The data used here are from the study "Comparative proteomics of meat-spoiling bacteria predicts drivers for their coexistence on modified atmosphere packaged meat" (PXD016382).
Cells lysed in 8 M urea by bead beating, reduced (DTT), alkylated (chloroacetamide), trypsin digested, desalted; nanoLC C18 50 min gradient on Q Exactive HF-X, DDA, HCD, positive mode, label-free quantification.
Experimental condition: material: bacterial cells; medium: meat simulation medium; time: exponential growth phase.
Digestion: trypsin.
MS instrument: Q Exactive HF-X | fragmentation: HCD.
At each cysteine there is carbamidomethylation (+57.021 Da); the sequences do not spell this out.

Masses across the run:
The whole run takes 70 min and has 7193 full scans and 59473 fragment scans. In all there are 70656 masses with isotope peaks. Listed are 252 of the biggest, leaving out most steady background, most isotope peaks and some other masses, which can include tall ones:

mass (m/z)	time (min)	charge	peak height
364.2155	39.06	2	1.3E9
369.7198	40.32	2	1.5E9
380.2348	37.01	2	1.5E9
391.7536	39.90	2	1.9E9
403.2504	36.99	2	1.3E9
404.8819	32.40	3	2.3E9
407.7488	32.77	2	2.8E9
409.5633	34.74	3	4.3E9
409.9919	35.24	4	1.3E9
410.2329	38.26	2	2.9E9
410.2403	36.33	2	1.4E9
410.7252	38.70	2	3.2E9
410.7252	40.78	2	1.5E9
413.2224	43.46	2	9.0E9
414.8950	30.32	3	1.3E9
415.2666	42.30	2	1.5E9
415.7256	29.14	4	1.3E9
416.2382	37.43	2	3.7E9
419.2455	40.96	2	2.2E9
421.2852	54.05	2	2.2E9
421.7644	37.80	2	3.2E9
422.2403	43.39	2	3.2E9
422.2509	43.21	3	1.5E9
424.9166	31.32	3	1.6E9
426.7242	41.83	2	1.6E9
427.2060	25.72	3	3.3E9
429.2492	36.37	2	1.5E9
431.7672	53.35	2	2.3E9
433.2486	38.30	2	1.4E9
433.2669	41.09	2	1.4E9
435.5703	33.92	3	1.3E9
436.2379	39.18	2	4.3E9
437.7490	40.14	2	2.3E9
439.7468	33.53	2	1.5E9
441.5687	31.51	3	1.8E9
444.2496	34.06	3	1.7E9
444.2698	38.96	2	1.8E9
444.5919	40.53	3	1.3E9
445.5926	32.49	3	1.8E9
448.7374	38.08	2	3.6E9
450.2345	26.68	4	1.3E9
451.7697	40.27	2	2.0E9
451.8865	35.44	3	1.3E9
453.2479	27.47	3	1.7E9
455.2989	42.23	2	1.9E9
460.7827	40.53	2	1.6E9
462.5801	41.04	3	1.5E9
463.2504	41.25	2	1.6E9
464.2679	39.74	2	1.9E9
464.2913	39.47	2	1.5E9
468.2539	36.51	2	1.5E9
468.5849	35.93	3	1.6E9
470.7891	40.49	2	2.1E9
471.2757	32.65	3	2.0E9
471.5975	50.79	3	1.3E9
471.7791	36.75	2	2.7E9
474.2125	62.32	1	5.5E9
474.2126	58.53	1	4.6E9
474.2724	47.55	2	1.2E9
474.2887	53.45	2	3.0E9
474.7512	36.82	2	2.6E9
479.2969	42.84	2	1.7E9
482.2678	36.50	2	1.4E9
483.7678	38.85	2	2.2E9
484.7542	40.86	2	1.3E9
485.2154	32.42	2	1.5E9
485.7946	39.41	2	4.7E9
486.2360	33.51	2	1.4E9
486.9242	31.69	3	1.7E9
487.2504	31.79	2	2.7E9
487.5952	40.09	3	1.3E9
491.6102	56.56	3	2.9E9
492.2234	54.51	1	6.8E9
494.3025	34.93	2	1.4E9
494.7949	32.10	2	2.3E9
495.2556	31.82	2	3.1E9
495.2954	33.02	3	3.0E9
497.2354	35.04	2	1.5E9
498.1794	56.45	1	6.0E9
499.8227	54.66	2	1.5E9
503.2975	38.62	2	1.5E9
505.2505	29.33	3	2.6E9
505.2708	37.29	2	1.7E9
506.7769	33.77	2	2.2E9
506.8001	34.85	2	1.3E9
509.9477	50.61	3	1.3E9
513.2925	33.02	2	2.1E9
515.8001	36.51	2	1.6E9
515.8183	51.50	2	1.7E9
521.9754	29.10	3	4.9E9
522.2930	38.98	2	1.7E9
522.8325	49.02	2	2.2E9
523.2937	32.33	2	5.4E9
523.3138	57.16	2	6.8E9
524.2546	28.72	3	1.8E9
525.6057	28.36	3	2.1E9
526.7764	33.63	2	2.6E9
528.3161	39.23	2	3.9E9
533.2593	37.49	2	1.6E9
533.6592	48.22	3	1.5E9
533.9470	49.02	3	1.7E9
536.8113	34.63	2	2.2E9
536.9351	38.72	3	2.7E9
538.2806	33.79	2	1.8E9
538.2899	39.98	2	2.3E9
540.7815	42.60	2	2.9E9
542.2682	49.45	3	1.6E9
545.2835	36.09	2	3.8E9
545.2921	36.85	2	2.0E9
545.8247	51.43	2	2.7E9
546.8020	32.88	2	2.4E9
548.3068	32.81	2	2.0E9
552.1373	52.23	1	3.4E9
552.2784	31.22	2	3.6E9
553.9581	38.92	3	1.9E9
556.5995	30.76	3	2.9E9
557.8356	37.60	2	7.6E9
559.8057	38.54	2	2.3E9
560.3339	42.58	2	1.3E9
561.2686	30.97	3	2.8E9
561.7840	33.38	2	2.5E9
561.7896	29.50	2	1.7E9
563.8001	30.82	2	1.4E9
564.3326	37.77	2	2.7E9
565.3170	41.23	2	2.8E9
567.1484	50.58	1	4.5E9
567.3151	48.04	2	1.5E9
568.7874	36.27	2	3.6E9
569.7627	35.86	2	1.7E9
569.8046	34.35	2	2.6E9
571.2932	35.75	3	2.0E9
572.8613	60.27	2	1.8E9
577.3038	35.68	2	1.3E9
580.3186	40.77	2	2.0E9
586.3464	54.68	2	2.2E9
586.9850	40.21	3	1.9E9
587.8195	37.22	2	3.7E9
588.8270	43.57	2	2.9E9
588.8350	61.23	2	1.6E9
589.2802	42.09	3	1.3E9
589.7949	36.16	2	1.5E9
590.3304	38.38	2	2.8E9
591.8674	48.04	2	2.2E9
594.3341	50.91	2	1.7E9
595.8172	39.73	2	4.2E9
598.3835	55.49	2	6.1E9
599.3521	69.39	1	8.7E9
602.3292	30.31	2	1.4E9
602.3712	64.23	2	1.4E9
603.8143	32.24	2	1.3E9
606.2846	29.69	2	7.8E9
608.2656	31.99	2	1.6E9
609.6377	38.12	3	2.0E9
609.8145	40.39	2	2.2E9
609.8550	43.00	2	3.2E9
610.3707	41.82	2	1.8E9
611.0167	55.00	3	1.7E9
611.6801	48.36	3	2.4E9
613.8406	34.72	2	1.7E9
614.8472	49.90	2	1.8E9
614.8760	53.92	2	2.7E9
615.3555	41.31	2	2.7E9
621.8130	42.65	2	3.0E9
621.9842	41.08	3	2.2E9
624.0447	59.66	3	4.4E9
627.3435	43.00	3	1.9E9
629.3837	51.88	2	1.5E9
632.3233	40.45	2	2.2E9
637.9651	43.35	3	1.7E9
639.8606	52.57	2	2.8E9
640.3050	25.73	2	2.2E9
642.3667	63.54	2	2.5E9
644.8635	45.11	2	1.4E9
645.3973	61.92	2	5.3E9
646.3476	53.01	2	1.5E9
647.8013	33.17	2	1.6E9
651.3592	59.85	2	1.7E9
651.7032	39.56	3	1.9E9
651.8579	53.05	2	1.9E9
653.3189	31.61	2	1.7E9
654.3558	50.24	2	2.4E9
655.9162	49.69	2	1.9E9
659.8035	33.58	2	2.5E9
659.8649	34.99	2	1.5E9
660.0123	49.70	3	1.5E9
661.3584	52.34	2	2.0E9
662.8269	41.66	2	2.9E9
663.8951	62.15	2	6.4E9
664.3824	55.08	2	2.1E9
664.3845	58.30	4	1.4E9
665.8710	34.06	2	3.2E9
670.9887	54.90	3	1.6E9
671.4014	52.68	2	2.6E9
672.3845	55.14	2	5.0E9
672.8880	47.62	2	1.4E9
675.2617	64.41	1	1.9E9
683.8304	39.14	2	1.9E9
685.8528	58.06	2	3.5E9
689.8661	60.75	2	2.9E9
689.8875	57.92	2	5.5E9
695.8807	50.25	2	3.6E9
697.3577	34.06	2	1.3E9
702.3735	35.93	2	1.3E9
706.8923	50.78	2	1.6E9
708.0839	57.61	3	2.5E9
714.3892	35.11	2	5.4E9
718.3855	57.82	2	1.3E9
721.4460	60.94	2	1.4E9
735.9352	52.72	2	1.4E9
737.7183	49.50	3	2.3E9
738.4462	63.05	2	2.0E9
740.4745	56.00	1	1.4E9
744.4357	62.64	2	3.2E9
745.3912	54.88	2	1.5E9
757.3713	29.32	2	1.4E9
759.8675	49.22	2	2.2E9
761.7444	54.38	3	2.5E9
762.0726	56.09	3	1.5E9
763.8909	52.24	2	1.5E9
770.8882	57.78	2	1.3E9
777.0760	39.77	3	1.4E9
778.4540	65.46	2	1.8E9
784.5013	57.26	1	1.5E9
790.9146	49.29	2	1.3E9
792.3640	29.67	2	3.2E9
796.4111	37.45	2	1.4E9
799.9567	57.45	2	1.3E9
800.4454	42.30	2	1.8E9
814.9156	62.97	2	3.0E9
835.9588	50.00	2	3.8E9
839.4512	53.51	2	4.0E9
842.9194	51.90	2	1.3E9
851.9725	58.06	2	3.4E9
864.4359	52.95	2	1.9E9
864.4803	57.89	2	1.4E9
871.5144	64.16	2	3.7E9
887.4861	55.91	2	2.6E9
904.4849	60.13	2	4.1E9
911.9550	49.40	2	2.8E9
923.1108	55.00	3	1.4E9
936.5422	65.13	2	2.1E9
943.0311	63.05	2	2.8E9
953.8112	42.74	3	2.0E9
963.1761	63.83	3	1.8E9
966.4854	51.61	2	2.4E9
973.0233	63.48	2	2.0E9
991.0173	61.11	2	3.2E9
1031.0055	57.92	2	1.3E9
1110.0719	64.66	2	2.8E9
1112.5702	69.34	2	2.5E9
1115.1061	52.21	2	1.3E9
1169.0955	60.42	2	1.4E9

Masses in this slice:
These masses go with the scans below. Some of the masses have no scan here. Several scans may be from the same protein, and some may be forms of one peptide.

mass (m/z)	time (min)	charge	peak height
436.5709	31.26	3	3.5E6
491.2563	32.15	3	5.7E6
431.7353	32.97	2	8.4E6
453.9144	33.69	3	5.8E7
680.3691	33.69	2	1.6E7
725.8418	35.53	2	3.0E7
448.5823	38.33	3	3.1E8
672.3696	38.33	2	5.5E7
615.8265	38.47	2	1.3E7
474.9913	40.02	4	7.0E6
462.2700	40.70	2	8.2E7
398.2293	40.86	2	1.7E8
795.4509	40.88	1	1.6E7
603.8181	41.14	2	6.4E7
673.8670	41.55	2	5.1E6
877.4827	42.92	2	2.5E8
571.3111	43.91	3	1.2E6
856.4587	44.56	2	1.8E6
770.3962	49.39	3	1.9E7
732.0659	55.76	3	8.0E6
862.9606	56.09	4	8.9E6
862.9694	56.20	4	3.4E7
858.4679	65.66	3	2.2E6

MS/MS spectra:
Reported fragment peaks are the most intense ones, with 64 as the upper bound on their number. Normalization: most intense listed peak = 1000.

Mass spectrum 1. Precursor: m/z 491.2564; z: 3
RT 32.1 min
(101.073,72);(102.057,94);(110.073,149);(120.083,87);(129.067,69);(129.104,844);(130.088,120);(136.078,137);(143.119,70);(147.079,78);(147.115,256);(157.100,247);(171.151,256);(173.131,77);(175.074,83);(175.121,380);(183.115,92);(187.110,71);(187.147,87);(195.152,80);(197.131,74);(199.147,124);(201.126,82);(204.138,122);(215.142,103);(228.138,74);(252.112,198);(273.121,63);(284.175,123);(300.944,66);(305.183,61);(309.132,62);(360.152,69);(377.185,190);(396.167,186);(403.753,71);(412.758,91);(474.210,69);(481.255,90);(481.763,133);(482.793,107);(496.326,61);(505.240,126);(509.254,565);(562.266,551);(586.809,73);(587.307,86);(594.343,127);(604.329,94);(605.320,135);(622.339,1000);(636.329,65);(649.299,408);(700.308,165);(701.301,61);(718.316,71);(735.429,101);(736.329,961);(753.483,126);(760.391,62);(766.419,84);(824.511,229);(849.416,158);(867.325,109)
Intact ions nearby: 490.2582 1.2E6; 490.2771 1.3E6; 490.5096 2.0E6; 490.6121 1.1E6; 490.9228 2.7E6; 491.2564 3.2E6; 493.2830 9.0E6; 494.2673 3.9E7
Interpreted peaks: 175.121 y1 | 377.185 y3 | 505.240 y4 | 562.266 y5 | 649.299 y6 | 736.329 y7 | 849.416 y8 | 252.112 b2 | 309.132 b3 | 396.167 b4 | 509.254 b5 | 622.339 b6 | 735.429 b7 | 273.121 y2-NH3 | 360.152 y3-NH3 | 718.316 y7-H2O | 604.329 b6-H2O | 481.255 a5 | 594.343 a6 | 147.079 int SS-CO | 173.131 int SI-CO | 175.074 int SS | 183.115 int SI-H2O | 201.126 int SI | 101.073 immonium Q | 110.073 immonium H
Likeliest peptide: NHGSILISSGQSDR isolated at M+1 (confidence 99%)
From: SDR family oxidoreductase (MX635_09390, A0AAW8RB38)

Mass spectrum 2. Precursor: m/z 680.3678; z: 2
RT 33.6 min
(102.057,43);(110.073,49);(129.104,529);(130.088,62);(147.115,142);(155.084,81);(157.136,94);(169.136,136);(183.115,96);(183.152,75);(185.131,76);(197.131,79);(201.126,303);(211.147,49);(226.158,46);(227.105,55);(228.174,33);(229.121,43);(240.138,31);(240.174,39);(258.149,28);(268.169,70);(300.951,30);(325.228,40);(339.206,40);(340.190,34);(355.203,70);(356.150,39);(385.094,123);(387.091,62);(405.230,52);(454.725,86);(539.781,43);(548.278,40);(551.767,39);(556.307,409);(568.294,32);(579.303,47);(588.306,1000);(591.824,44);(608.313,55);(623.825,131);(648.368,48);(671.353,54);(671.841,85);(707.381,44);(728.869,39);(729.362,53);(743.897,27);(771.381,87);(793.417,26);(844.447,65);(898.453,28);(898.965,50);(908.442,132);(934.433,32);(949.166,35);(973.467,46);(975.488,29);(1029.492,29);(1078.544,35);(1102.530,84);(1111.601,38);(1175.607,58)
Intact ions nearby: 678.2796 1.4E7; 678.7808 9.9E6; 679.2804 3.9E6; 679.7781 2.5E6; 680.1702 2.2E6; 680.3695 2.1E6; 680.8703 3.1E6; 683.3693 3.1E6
Interpreted peaks: 147.115 y1 | 608.313 y6 | 771.381 y7 | 908.442 y8 | 454.725 y8^2 | 1078.544 y10 | 539.781 y10^2 | 1175.607 y11 | 588.306 y11^2 | 623.825 y12^2 | 185.131 b2 | 339.206 b4 | 129.104 y1-H2O | 130.088 y1-NH3 | 228.174 y2-H2O | 707.381 y7-CH4SO | 844.447 y8-CH4SO | 1111.601 y11-CH4SO | 556.307 y11-CH4SO^2 | 579.303 y11-H2O^2 | 591.824 y12-CH4SO^2 | 157.136 a2 | 648.368 precursor-CH4SO^2 | 268.169 int PGI | 405.230 int PGIH | 568.294 int PGIHY | 110.073 immonium H
Likeliest peptide: IAPGIHYTM[Oxidation]GGVK (confidence 99%)
From: Flavocytochrome c (CKN69_03050, A0A5F0MG62)

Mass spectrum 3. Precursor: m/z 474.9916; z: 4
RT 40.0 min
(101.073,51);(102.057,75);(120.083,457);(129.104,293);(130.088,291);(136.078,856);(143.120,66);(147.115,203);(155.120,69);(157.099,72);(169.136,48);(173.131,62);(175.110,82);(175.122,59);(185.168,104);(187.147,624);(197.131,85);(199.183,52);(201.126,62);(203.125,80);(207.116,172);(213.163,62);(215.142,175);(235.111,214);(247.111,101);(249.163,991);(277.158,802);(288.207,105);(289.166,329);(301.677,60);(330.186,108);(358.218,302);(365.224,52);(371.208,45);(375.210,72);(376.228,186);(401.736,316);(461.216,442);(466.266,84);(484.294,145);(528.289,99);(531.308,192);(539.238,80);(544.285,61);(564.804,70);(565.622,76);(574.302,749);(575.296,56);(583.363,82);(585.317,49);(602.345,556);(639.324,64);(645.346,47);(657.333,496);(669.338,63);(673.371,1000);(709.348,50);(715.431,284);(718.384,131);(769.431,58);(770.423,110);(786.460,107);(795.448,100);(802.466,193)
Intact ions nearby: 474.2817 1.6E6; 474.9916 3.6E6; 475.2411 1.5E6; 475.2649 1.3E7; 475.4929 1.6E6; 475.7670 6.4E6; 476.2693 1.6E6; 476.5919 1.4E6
Interpreted peaks: 147.115 y1 | 795.448 y7 | 565.622 y15^3 | 130.088 y1-NH3 | 175.110 a2 | 120.083 immonium F | 136.078 immonium Y
Likeliest peptide: TTGM[Oxidation]DHDLSKGPFYAIK (confidence 60%)
From: Flavocytochrome c (CKN69_03050, A0A5F0MG62), if the peptide is right

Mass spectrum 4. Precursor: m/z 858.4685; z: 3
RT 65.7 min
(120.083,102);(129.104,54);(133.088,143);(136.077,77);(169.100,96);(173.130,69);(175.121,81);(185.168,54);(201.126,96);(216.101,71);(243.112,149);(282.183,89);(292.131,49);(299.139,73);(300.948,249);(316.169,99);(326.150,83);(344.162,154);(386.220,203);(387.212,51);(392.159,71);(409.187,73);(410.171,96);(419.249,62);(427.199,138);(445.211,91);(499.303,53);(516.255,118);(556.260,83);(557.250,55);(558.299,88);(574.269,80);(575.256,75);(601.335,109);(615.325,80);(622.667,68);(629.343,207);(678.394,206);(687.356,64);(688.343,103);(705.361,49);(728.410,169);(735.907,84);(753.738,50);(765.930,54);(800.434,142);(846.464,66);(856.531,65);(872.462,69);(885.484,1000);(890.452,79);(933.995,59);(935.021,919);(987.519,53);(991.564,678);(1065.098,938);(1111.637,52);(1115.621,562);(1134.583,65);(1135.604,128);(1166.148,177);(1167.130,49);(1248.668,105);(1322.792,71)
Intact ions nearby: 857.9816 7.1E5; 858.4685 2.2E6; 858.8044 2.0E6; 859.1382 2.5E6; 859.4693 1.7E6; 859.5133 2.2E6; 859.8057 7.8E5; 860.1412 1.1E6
Interpreted peaks: 175.121 y1 | 856.531 y7 | 678.394 y11^2 | 735.907 y12^2 | 800.434 y13^2 | 885.484 y15^2 | 935.021 y16^2 | 991.564 y17^2 | 1065.098 y18^2 | 1115.621 y19^2 | 1166.148 y20^2 | 243.112 b3 | 344.162 b4 | 445.211 b5 | 705.361 b7 | 326.150 b4-H2O | 427.199 b5-H2O | 574.269 b6-H2O | 575.256 b6-NH3 | 687.356 b7-H2O | 688.343 b7-NH3 | 1134.583 b21-H2O^2 | 216.101 int NT | 120.083 immonium F
Likeliest peptide: AGNTTFIVGIEDERVDEVLNLIR (confidence 99%)
From: Cyclic-di-AMP receptor (CKN69_07375, A0A4R9CJ64)

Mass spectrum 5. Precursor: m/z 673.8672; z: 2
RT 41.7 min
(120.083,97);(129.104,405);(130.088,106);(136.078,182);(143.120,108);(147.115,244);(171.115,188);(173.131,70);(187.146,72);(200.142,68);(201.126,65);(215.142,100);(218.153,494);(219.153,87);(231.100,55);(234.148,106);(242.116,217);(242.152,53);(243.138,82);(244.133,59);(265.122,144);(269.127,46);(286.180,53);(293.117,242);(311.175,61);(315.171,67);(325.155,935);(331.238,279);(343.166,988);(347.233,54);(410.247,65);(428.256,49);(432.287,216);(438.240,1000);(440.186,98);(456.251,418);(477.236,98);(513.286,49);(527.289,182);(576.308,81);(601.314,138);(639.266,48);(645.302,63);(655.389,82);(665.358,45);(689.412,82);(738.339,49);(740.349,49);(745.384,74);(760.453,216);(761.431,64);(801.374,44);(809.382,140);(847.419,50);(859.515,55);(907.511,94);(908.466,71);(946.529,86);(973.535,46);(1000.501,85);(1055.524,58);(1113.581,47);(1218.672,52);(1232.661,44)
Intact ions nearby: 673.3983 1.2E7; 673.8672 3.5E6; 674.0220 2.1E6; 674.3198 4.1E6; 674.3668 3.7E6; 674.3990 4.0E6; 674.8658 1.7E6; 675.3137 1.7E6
Interpreted peaks: 147.115 y1 | 234.148 y2 | 347.233 y3 | 513.286 b4 | 1000.501 b9 | 1113.581 b10 | 129.104 y1-H2O | 130.088 y1-NH3 | 665.358 precursor-NH3^2 | 120.083 immonium F
Likeliest peptide: RQDLPGGFELSK (confidence 90%)
From: SDR family oxidoreductase (MX635_09390, A0AAW8RB38)
Probable second peptide in the scan: IGASASVAIVTNDK/2 at m/z 673.38, with 171.115 b2 | 242.152 b3 | 477.236 y4 | 576.308 y5 | 946.529 y9 | 1232.661 y13

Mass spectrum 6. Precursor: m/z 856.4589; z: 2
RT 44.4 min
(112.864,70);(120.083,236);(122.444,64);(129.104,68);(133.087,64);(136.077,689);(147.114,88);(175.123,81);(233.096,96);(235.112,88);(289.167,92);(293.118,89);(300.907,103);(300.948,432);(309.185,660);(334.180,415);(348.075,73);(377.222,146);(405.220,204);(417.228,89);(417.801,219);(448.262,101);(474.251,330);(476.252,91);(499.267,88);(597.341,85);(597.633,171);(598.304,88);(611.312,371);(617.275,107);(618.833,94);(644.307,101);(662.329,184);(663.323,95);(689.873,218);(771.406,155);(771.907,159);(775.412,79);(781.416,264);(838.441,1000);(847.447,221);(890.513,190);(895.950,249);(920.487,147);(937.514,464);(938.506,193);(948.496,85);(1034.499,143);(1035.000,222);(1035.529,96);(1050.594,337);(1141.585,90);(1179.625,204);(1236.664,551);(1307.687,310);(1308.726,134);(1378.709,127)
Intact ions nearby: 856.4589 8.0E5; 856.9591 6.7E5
Interpreted peaks: 175.123 y1 | 289.167 y2 | 417.228 y3 | 474.251 y4 | 611.312 y5 | 781.416 y7 | 838.441 y8 | 937.514 y9 | 1050.594 y10 | 1179.625 y11 | 1236.664 y12 | 618.833 y12^2 | 1307.687 y13 | 689.873 y14^2 | 771.406 y15^2 | 334.180 b3 | 405.220 b4 | 476.252 b5 | 662.329 b7 | 775.412 b8 | 920.487 y9-NH3 | 644.307 b7-H2O | 377.222 a4 | 448.262 a5 | 847.447 precursor-H2O^2 | 235.112 int YA | 136.077 immonium Y | 771.907 y15^2 M+1
Likeliest peptide: GLYAAGELVGGLHGQNR (confidence 99%)
From: Flavocytochrome c (CKN69_03050, A0A5F0MG62)

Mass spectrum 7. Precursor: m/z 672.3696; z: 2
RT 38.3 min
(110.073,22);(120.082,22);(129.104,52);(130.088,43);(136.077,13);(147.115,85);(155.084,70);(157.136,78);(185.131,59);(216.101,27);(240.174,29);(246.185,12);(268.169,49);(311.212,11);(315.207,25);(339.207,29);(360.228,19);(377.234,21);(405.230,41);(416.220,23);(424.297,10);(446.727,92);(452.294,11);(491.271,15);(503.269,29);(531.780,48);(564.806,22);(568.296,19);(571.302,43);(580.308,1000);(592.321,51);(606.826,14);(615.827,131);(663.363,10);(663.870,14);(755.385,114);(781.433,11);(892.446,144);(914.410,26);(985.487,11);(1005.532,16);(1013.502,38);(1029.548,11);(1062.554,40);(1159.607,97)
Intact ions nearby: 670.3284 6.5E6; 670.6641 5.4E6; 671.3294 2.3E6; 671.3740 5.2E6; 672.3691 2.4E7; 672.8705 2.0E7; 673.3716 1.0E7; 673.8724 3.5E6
Against scan 2, this peptide measures about 16.00 Da lighter. The peaks in common include scan 2's b2, b4 and y1. Moved by the same mass, divided by the ion's charge: that scan's y6 to 592.321, y7 to 755.385, y8 to 892.446, y8^2 to 446.727, y10 to 1062.554.
Interpreted peaks: 147.115 y1 | 246.185 y2 | 360.228 y4 | 491.271 y5 | 592.321 y6 | 755.385 y7 | 892.446 y8 | 446.727 y8^2 | 1005.532 y9 | 503.269 y9^2 | 1062.554 y10 | 531.780 y10^2 | 1159.607 y11 | 580.308 y11^2 | 615.827 y12^2 | 185.131 b2 | 339.207 b4 | 452.294 b5 | 129.104 y1-H2O | 130.088 y1-NH3 | 571.302 y11-H2O^2 | 606.826 y12-H2O^2 | 157.136 a2 | 311.212 a4 | 424.297 a5 | 663.363 precursor-H2O^2 | 155.084 int PG | 268.169 int PGI | 405.230 int PGIH | 568.296 int PGIHY | 110.073 immonium H | 136.077 immonium Y | 663.870 precursor-H2O^2 M+1
Likeliest peptide: IAPGIHYTMGGVK (confidence 99%)
From: Flavocytochrome c (CKN69_03050, A0A5F0MG62)

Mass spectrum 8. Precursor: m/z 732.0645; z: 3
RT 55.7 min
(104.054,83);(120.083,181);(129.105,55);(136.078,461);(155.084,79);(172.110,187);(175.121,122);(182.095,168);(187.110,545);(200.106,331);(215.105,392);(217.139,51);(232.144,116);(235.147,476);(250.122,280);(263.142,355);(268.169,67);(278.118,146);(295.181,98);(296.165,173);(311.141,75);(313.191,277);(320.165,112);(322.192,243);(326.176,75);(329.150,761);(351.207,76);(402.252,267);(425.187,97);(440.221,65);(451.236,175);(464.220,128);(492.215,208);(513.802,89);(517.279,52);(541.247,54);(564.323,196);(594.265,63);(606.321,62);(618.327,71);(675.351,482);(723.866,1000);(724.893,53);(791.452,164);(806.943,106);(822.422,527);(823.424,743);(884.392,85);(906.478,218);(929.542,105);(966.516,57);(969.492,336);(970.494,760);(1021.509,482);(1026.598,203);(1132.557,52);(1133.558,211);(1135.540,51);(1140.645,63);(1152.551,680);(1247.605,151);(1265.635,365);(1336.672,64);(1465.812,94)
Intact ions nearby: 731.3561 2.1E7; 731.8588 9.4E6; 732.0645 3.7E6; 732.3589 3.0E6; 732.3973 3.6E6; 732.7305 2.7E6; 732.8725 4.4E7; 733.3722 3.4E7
Interpreted peaks: 606.321 y5 | 929.542 y8 | 1026.598 y9 | 513.802 y9^2 | 1140.645 y10 | 1465.812 y13 | 806.943 y14^2 | 966.516 y17^2 | 263.142 b2 | 1265.635 b11 | 129.105 y1-H2O | 724.893 y13-NH3^2 | 235.147 a2 | 120.083 immonium F | 136.078 immonium Y
Likeliest peptide: VYVGYFPLDNPPIISDEKK (confidence 90%)
From: SDR family oxidoreductase (MX635_09390, A0AAW8RB38)
Probable second peptide in the scan: QAIMDDNLLEFR/2 at m/z 732.87, with 175.121 y1 | 200.106 b2 | 313.191 b3 | 322.192 y2 | 451.236 y3 | 564.323 y4 | 791.452 y6 | 906.478 y7 | 1021.509 y8 | 1152.551 y9 | 1336.672 y11

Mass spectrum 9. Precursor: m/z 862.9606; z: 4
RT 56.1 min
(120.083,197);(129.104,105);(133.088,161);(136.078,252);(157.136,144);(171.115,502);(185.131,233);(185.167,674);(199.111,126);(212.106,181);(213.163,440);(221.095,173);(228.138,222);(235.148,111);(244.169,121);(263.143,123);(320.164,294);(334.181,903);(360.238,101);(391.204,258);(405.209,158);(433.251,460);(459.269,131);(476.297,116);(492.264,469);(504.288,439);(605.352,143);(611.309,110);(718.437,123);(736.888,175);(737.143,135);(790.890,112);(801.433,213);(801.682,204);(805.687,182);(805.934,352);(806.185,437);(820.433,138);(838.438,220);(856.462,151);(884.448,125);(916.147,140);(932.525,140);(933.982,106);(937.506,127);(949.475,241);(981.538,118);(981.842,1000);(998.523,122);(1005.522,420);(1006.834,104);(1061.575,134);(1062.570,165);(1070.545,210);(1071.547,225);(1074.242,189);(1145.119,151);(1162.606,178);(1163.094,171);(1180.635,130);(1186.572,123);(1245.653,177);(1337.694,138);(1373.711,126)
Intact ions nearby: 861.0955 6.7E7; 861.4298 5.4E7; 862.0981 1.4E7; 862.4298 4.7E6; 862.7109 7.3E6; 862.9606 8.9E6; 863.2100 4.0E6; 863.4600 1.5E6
Interpreted peaks: 611.309 y5 | 838.438 y8 | 937.506 y9 | 856.462 y17^2 | 1074.242 y31^3 | 805.934 y31^4 | 228.138 b2 | 1162.606 y11-NH3 | 1062.570 b20-NH3^2 | 136.078 immonium Y | 806.185 y31^4 M+1
Likeliest peptide: INPN[Deamidated]TEVLTQEGTPIKGLYAAGELVGGLHGQNR isolated at M+1 (confidence 40%) / INPNTEVLTQ[Deamidated]EGTPIKGLYAAGELVGGLHGQNR isolated at M+1 (confidence 10%) / INPNTEVLTQEGTPIKGLYAAGELVGGLHGQNR isolated at M+2 (confidence 10%)
The 1 Da shift has two readings: isotope or deamidation.
From: Flavocytochrome c (CKN69_03050, A0A5F0MG62), if the peptide is right

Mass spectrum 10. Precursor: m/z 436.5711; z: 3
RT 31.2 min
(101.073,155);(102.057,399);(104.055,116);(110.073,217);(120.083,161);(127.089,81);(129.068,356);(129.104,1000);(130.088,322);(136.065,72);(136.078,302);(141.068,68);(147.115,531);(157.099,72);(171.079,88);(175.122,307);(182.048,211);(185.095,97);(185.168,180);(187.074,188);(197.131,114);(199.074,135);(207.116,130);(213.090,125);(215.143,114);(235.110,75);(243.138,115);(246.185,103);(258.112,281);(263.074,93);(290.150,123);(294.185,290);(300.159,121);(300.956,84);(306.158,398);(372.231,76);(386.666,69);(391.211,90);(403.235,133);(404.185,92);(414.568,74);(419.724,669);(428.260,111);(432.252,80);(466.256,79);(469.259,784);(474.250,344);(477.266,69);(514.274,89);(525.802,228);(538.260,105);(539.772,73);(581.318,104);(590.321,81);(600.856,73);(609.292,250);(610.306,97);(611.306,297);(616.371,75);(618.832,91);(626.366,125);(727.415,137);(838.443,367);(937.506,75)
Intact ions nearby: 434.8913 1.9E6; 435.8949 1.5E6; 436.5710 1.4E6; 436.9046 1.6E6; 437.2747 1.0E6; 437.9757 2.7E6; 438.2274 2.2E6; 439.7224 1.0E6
Against scan 6, this peptide measures about 404.21 Da lighter. Recurring here: that scan's y1, y4, y5, y8, y9 and y12^2. Moved by the same mass: that scan's b7 to 258.112 (b3 here).
Interpreted peaks: 175.122 y1 | 474.250 y4 | 611.306 y5 | 306.158 y5^2 | 391.211 y7^2 | 838.443 y8 | 419.724 y8^2 | 937.506 y9 | 469.259 y9^2 | 525.802 y10^2 | 590.321 y11^2 | 618.832 y12^2 | 129.068 b2 | 258.112 b3 | 581.318 y11-H2O^2 | 101.073 a2 | 129.104 int VG-CO | 157.099 int VG | 187.074 int GE | 215.143 int EL-CO | 243.138 int EL | 300.159 int GEL | 102.057 immonium E | 110.073 immonium H
Likeliest peptide: AGELVGGLHGQNR (confidence 99%)
From: Flavocytochrome c (CKN69_03050, A0A5F0MG62)

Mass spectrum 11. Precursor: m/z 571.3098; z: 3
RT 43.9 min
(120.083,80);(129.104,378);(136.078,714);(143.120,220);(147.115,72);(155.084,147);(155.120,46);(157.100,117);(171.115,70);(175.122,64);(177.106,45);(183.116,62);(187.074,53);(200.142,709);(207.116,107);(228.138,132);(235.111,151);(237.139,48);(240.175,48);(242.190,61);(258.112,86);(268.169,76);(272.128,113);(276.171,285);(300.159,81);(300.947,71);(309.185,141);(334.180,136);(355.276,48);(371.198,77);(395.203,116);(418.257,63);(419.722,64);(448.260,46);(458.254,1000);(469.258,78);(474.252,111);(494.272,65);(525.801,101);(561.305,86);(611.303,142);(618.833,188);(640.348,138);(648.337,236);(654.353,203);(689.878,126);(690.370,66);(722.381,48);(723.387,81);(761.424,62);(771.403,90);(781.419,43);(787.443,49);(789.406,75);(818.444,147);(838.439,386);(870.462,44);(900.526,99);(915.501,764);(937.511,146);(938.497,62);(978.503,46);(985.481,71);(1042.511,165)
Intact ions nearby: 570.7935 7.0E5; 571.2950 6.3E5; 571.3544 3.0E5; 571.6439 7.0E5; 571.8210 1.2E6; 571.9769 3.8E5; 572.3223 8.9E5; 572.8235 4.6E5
Same neutral mass as scan 6, at another charge and at about the same time. Shared peaks include scan 6's y4, y5, y7, y8, y9, y12^2, y14^2 and y15^2.
Interpreted peaks: 175.122 y1 | 474.252 y4 | 611.303 y5 | 781.419 y7 | 838.439 y8 | 419.722 y8^2 | 937.511 y9 | 469.258 y9^2 | 525.801 y10^2 | 618.833 y12^2 | 654.353 y13^2 | 689.878 y14^2 | 771.403 y15^2 | 171.115 b2 | 334.180 b3 | 143.120 a2 | 228.138 int GGL | 258.112 int AGE | 300.159 int GEL | 371.198 int AGEL | 136.078 immonium Y
Likeliest peptide: GLYAAGELVGGLHGQNR (confidence 99%)
From: Flavocytochrome c (CKN69_03050, A0A5F0MG62)

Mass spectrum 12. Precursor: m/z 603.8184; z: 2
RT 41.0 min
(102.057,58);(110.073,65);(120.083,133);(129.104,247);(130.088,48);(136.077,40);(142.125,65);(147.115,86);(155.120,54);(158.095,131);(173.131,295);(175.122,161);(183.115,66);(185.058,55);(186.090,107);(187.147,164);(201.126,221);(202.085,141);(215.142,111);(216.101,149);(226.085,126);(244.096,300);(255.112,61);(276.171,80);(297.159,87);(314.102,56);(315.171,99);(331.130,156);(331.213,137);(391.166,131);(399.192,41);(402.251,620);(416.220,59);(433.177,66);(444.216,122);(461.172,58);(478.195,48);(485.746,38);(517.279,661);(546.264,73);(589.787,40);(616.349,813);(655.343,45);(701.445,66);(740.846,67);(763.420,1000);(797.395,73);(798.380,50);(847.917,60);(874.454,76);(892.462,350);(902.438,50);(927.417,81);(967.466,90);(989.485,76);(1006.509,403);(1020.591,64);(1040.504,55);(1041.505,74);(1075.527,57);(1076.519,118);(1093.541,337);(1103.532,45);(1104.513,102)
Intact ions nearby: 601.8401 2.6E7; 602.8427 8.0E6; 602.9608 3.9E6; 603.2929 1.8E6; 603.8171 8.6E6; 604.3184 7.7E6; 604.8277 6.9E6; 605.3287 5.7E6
Interpreted peaks: 175.122 y1 | 331.213 y3 | 402.251 y4 | 517.279 y5 | 616.349 y6 | 763.420 y7 | 892.462 y8 | 1006.509 y9 | 1093.541 y10 | 201.126 b2 | 315.171 b3 | 444.216 b4 | 158.095 y1-NH3 | 874.454 y8-H2O | 989.485 y9-NH3 | 1075.527 y10-H2O | 1076.519 y10-NH3 | 183.115 b2-H2O | 297.159 b3-H2O | 173.131 a2 | 416.220 a4 | 202.085 int SN | 216.101 int NE-CO | 226.085 int NE-H2O | 244.096 int NE | 331.130 int SNE | 391.166 int NEF | 102.057 immonium E | 120.083 immonium F
Likeliest peptide: LSNEFVDAGVR (confidence 99%)
From: Cyclic-di-AMP receptor (CKN69_07375, A0A4R9CJ64)

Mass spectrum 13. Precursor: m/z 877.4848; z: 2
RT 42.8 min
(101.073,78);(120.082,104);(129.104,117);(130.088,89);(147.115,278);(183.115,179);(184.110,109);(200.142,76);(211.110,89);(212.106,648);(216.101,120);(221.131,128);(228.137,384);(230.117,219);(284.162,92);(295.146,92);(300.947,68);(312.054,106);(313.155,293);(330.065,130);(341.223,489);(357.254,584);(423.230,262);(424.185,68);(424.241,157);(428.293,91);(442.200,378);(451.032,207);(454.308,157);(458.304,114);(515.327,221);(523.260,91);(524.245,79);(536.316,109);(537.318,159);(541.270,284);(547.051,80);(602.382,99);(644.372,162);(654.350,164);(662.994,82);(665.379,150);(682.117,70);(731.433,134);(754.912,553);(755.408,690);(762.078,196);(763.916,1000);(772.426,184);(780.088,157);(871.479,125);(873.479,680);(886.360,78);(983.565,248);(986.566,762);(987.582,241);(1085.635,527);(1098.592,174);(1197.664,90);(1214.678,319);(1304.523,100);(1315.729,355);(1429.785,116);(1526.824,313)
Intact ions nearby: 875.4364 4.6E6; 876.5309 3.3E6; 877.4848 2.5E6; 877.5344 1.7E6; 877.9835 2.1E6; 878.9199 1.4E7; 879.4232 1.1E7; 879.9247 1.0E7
Interpreted peaks: 147.115 y1 | 357.254 y3 | 458.304 y4 | 515.327 y5 | 644.372 y6 | 772.426 y7 | 873.479 y8 | 986.566 y9 | 1085.635 y10 | 1214.678 y11 | 1315.729 y12 | 1526.824 y14 | 763.916 y14^2 | 228.137 b2 | 129.104 y1-H2O | 130.088 y1-NH3 | 755.408 y7-NH3 | 754.912 y14-H2O^2 | 211.110 b2-NH3 | 523.260 b5-NH3 | 200.142 a2 | 184.110 int NP-CO | 212.106 int NP | 216.101 int NT | 230.117 int TQ | 295.146 int PNT-H2O | 313.155 int PNT | 442.200 int PNTE | 541.270 int PNTEV | 654.350 int PNTEVL | 101.073 immonium Q
Likeliest peptide: INPNTEVLTQEGTPIK (confidence 99%)
From: Flavocytochrome c (CKN69_03050, A0A5F0MG62)

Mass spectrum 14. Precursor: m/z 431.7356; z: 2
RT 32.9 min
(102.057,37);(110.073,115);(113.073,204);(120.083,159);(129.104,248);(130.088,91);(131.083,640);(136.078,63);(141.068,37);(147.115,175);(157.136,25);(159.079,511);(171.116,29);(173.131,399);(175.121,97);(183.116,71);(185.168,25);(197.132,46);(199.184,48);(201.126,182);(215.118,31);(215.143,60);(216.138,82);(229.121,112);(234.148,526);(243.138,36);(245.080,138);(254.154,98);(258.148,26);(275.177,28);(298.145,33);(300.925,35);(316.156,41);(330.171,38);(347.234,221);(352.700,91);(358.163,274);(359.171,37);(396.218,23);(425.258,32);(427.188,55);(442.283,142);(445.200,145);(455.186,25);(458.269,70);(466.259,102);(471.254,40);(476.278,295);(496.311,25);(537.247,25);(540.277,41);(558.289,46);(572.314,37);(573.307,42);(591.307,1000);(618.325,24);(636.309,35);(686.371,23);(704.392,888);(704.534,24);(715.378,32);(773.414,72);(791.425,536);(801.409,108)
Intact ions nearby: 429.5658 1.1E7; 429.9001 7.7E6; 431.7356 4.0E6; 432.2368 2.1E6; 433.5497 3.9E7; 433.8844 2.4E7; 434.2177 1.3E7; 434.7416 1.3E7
Interpreted peaks: 147.115 y1 | 234.148 y2 | 347.234 y3 | 243.138 b2 | 358.163 b3 | 445.200 b4 | 129.104 y1-H2O | 130.088 y1-NH3 | 216.138 y2-H2O | 201.126 y4-NH3^2 | 427.188 b4-H2O | 102.057 a1 | 215.143 a2 | 330.171 a3 | 298.145 int LDS-H2O | 316.156 int LDS
Likeliest peptide: ELDSALSK (confidence 98%)
From: Minor capsid protein (RAK27_05280, A0AAW9K0K1)

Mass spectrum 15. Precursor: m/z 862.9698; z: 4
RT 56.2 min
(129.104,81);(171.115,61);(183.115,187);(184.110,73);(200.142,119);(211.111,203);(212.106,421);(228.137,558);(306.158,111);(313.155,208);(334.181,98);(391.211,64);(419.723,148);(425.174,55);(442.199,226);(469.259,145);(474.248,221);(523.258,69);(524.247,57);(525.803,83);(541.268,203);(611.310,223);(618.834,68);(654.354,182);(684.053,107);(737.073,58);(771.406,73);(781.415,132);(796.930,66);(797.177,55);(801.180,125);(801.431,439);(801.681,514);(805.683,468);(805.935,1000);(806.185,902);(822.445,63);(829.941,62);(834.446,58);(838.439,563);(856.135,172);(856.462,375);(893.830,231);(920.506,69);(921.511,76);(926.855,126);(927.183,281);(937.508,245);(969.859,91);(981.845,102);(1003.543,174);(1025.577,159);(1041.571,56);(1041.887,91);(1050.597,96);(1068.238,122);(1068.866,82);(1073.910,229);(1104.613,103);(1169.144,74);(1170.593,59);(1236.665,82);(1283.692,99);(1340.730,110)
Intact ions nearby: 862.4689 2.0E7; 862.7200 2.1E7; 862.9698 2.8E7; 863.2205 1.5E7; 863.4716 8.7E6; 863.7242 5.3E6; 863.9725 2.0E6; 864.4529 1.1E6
Interpreted peaks: 474.248 y4 | 611.310 y5 | 306.158 y5^2 | 781.415 y7 | 391.211 y7^2 | 838.439 y8 | 419.723 y8^2 | 937.508 y9 | 469.259 y9^2 | 1050.597 y10 | 525.803 y10^2 | 1236.665 y12 | 618.834 y12^2 | 654.354 y13^2 | 771.406 y15^2 | 856.462 y17^2 | 920.506 y18^2 | 1025.577 y20^2 | 684.053 y20^3 | 1104.613 y22^2 | 1169.144 y23^2 | 822.445 y24^3 | 1283.692 y25^2 | 856.135 y25^3 | 893.830 y26^3 | 926.855 y27^3 | 969.859 y28^3 | 1003.543 y29^3 | 1041.887 y30^3 | 805.935 y31^4 | 834.446 y32^4 | 228.137 b2 | 541.268 b5 | 211.111 b2-NH3 | 523.258 b5-H2O | 524.247 b5-NH3 | 200.142 a2 | 171.115 int GL | 184.110 int NP-CO | 212.106 int NP | 334.181 int GLY | 806.185 y31^4 M+1 | 927.183 y27^3 M+1
Likeliest peptide: INPN[Deamidated]TEVLTQEGTPIKGLYAAGELVGGLHGQNR isolated at M+1 (confidence 55%) / INPNTEVLTQEGTPIKGLYAAGELVGGLHGQNR isolated at M+2 (confidence 35%)
The 1 Da shift has two readings: isotope or deamidation.
From: Flavocytochrome c (CKN69_03050, A0A5F0MG62)

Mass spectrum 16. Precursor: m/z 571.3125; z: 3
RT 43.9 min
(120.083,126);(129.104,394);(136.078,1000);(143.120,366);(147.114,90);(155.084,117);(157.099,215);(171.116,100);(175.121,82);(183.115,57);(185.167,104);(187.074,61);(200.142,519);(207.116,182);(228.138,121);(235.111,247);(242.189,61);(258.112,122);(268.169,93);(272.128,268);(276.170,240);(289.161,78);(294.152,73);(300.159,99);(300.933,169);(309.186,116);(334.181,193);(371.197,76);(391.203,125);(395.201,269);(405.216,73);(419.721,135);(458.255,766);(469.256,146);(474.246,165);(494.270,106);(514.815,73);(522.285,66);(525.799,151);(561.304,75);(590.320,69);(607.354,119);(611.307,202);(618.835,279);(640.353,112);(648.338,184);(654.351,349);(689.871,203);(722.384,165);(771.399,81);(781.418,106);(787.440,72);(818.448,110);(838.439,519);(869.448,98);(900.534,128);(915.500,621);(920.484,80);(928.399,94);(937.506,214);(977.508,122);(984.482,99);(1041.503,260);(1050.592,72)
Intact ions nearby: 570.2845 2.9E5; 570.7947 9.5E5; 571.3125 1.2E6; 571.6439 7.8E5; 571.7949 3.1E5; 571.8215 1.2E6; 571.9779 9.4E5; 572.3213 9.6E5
The same precursor as scan 11 and at about the same time. Recurring here: that scan's y8^2, y9, y9^2, y10^2, y12^2, y13^2, y14^2 and y15^2.
Interpreted peaks: 175.121 y1 | 289.161 y2 | 474.246 y4 | 611.307 y5 | 781.418 y7 | 838.439 y8 | 419.721 y8^2 | 937.506 y9 | 469.256 y9^2 | 1050.592 y10 | 525.799 y10^2 | 590.320 y11^2 | 618.835 y12^2 | 654.351 y13^2 | 689.871 y14^2 | 771.399 y15^2 | 171.116 b2 | 334.181 b3 | 405.216 b4 | 648.338 b14^2 | 920.484 y9-NH3 | 143.120 a2 | 129.104 int VG-CO | 157.099 int VG | 187.074 int GE | 207.116 int YA-CO | 228.138 int GGL | 235.111 int YA | 258.112 int AGE | 300.159 int GEL | 371.197 int AGEL | 136.078 immonium Y
Likeliest peptide: GLYAAGELVGGLHGQNR (confidence 90%)
From: Flavocytochrome c (CKN69_03050, A0A5F0MG62)

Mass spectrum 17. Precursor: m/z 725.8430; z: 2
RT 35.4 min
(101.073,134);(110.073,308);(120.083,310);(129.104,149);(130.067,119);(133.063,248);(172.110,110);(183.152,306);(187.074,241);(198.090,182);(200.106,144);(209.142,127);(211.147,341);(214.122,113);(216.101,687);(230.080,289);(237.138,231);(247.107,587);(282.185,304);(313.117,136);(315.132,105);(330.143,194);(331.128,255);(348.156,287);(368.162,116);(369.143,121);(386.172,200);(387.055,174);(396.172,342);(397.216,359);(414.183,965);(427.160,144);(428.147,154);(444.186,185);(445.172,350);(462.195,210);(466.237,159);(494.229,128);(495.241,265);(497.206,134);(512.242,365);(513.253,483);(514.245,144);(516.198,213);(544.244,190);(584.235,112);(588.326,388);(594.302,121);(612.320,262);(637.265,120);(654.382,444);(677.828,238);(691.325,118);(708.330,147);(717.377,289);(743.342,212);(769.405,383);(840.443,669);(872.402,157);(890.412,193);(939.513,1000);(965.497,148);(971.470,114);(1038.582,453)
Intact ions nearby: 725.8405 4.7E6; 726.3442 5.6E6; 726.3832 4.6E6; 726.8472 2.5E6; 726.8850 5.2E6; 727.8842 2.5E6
Interpreted peaks: 133.063 y1 | 247.107 y2 | 348.156 y3 | 462.195 y4 | 200.106 b2 | 386.172 b4 | 743.342 b8 | 890.412 b9 | 230.080 y2-NH3 | 330.143 y3-H2O | 331.128 y3-NH3 | 444.186 y4-H2O | 445.172 y4-NH3 | 544.244 y5-NH3 | 368.162 b4-H2O | 369.143 b4-NH3 | 497.206 b5-NH3 | 584.235 b6-NH3 | 872.402 b9-H2O | 971.470 b10-H2O | 101.073 a1 | 172.110 a2 | 315.132 int GEQ | 120.083 immonium F
Likeliest peptide: QAGEQSAAFVNTNN (confidence 99%)
From: Flavocytochrome c (CKN69_03050, A0A5F0MG62)

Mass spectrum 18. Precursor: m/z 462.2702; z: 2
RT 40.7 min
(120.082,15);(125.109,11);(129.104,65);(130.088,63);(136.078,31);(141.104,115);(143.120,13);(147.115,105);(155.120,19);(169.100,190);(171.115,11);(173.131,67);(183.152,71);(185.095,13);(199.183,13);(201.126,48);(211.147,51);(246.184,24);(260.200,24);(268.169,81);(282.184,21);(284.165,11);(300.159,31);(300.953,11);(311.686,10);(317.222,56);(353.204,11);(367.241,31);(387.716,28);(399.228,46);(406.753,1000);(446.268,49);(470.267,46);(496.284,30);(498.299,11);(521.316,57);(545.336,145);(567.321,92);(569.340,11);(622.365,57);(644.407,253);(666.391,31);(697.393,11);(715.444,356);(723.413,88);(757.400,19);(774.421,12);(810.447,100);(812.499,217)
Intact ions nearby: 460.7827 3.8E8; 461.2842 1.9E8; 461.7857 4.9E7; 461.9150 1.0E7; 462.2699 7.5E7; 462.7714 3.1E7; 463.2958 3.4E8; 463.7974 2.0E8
Interpreted peaks: 147.115 y1 | 260.200 y2 | 521.316 y5 | 622.365 y6 | 311.686 y6^2 | 723.413 y7 | 810.447 y8 | 201.126 b2 | 129.104 y1-H2O | 130.088 y1-NH3 | 353.204 y7-H2O^2 | 284.165 b3-H2O | 173.131 a2 | 120.082 immonium F
Likeliest peptide: LSTTGGFLK (confidence 99%)
From: Cyclic-di-AMP receptor (CKN69_07375, A0A4R9CJ64)

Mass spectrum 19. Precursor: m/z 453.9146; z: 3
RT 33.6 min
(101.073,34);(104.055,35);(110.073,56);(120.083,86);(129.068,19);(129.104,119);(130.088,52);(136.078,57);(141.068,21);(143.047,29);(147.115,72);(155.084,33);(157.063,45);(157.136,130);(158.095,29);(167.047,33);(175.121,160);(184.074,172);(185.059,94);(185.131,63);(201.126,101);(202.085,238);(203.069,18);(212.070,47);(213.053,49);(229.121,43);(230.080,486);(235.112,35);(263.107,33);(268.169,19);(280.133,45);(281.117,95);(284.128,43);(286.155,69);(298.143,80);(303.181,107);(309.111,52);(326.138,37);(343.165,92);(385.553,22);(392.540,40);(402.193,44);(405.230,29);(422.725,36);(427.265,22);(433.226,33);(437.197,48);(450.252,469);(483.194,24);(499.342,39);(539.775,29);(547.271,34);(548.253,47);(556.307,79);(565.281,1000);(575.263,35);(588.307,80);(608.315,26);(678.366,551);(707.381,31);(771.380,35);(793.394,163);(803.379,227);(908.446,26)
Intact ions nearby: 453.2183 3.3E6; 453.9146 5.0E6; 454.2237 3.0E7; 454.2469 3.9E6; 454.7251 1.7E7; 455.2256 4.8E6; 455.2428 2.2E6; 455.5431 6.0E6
The same neutral mass as scan 2, in a different charge state and at about the same time. The peaks in common include that scan's b2, y1, y6, y7, y8, y10^2 and y11^2.
Interpreted peaks: 147.115 y1 | 608.315 y6 | 771.380 y7 | 908.446 y8 | 539.775 y10^2 | 588.307 y11^2 | 392.540 y11^3 | 185.131 b2 | 129.104 y1-H2O | 130.088 y1-NH3 | 707.381 y7-CH4SO | 556.307 y11-CH4SO^2 | 157.136 a2 | 104.055 immonium M | 110.073 immonium H | 136.078 immonium Y
Likeliest peptide: IAPGIHYTM[Oxidation]GGVK (confidence 90%)
From: Flavocytochrome c (CKN69_03050, A0A5F0MG62)

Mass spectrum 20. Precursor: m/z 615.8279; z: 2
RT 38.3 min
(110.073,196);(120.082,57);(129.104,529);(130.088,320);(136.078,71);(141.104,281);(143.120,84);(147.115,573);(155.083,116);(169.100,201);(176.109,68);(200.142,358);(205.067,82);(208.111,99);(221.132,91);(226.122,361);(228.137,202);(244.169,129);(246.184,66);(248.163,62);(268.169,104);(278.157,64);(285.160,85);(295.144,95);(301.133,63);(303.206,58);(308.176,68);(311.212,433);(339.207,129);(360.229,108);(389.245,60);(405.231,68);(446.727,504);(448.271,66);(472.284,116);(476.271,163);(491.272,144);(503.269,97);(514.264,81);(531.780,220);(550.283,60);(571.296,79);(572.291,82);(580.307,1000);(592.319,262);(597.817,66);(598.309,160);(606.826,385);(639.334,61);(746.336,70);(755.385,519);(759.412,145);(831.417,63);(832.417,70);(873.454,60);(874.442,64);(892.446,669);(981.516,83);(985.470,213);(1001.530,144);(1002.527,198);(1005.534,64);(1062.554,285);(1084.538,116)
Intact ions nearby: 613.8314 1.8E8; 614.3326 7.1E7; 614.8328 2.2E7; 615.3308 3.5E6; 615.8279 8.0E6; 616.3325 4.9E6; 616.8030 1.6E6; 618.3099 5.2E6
Against scan 7, the neutral mass is about 113.08 Da lighter. The peaks in common include that scan's y7, y8, y8^2, y9, y9^2, y10, y10^2 and y11^2. Moved by the same mass: that scan's b4 to 226.122 (b3 here), b5 to 339.207 (b4 here).
Interpreted peaks: 147.115 y1 | 246.184 y2 | 303.206 y3 | 360.229 y4 | 491.272 y5 | 592.319 y6 | 755.385 y7 | 892.446 y8 | 446.727 y8^2 | 1005.534 y9 | 503.269 y9^2 | 1062.554 y10 | 531.780 y10^2 | 580.307 y11^2 | 169.100 b2 | 226.122 b3 | 339.207 b4 | 476.271 b5 | 639.334 b6 | 985.470 b10 | 1084.538 b11 | 129.104 y1-H2O | 130.088 y1-NH3 | 874.442 y8-H2O | 571.296 y11-H2O^2 | 208.111 b3-H2O | 141.104 a2 | 311.212 a4 | 448.271 a5 | 606.826 precursor-H2O^2 | 155.083 int PG | 268.169 int PGI | 301.133 int HY | 308.176 int GIH | 405.231 int PGIH | 110.073 immonium H | 136.078 immonium Y
Likeliest peptide: APGIHYTMGGVK (confidence 99%)
From: Flavocytochrome c (CKN69_03050, A0A5F0MG62)

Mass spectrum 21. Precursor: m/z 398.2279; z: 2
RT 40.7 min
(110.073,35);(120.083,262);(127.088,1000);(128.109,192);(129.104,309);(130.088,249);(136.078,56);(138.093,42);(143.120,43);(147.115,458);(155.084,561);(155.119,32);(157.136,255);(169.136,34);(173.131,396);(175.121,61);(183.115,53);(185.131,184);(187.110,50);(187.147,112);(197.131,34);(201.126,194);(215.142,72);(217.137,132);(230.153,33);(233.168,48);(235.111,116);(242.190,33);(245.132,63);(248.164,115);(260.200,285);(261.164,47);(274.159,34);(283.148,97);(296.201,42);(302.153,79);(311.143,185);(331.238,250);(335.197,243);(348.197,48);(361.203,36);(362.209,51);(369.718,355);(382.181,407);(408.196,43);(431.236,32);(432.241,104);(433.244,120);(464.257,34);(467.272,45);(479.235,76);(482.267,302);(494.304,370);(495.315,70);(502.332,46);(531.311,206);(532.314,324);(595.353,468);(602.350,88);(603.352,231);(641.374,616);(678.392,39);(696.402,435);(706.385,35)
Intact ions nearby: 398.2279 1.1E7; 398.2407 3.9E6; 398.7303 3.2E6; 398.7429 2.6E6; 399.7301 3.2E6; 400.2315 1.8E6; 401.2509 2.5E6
Interpreted peaks: 147.115 y1 | 260.200 y2 | 331.238 y3 | 494.304 y4 | 641.374 y5 | 369.718 y6^2 | 155.084 b2 | 302.153 b3 | 129.104 y1-H2O | 130.088 y1-NH3 | 242.190 y2-H2O | 361.203 y6-NH3^2 | 127.088 a2 | 274.159 a3 | 157.136 int AI-CO | 185.131 int AI | 217.137 int PF-CO | 235.111 int YA | 245.132 int PF | 283.148 int FY-CO | 311.143 int FY | 348.197 int YAI | 382.181 int FYA | 408.196 int PFY | 479.235 int PFYA | 120.083 immonium F | 136.078 immonium Y
Likeliest peptide: GPFYAIK (confidence 99%)
From: Flavocytochrome c (CKN69_03050, A0A5F0MG62)
Probable second peptide in the scan: VTLFSTK/2 at m/z 398.24, with 201.126 b2 | 248.164 y2 | 335.197 y3 | 482.267 y4 | 595.353 y5 | 696.402 y6

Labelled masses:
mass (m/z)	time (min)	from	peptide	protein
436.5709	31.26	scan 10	AGELVGGLHGQNR	Flavocytochrome c (A0A5F0MG62)
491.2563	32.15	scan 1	NHGSILISSGQSDR isolated at M+1	SDR family oxidoreductase (A0AAW8RB38)
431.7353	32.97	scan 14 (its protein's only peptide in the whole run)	ELDSALSK	Minor capsid protein (A0AAW9K0K1) (rests on one peptide)
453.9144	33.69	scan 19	IAPGIHYTM[Oxidation]GGVK	Flavocytochrome c (A0A5F0MG62)
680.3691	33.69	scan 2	IAPGIHYTM[Oxidation]GGVK	Flavocytochrome c (A0A5F0MG62)
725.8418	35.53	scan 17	QAGEQSAAFVNTNN	Flavocytochrome c (A0A5F0MG62)
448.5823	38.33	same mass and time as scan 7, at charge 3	IAPGIHYTMGGVK	Flavocytochrome c (A0A5F0MG62)
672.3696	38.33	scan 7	IAPGIHYTMGGVK	Flavocytochrome c (A0A5F0MG62)
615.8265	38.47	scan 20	APGIHYTMGGVK	Flavocytochrome c (A0A5F0MG62)
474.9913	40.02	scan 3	TTGM[Oxidation]DHDLSKGPFYAIK (uncertain)	Flavocytochrome c (A0A5F0MG62), if the peptide is right
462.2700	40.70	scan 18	LSTTGGFLK	Cyclic-di-AMP receptor (A0A4R9CJ64)
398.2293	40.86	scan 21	GPFYAIK	Flavocytochrome c (A0A5F0MG62)
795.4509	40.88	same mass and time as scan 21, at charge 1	GPFYAIK	Flavocytochrome c (A0A5F0MG62)
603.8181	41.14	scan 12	LSNEFVDAGVR	Cyclic-di-AMP receptor (A0A4R9CJ64)
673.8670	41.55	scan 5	RQDLPGGFELSK	SDR family oxidoreductase (A0AAW8RB38)
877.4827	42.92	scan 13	INPNTEVLTQEGTPIK	Flavocytochrome c (A0A5F0MG62)
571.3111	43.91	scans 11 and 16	GLYAAGELVGGLHGQNR	Flavocytochrome c (A0A5F0MG62)
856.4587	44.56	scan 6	GLYAAGELVGGLHGQNR	Flavocytochrome c (A0A5F0MG62)
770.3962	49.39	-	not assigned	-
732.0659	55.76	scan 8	VYVGYFPLDNPPIISDEKK	SDR family oxidoreductase (A0AAW8RB38)
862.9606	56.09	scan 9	INPN[Deamidated]TEVLTQEGTPIKGLYAAGELVGGLHGQNR isolated at M+1 (only a guess)	Flavocytochrome c (A0A5F0MG62), if the peptide is right
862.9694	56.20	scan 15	INPN[Deamidated]TEVLTQEGTPIKGLYAAGELVGGLHGQNR isolated at M+1 (uncertain)	Flavocytochrome c (A0A5F0MG62)
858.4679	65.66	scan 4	AGNTTFIVGIEDERVDEVLNLIR	Cyclic-di-AMP receptor (A0A4R9CJ64)

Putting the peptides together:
- Scans 1, 5 and 8: 3 peptides of SDR family oxidoreductase (MX635_09390, A0AAW8RB38). These scans cover residues 131-144, 176-194 and 198-209 of its 239 residues.
- Scans 2, 6, 7, 10, 11, 13, 15, 16, 17, 19, 20 and 21: 8 peptides of Flavocytochrome c (CKN69_03050, A0A5F0MG62). These scans cover residues 428-480 and 495-508 of its 508 residues. Scans 3 and 9 may belong here too.
- Scans 4, 12 and 18: 3 peptides of Cyclic-di-AMP receptor (CKN69_07375, A0A4R9CJ64). These scans cover residues 16-26 and 30-61 of its 109 residues.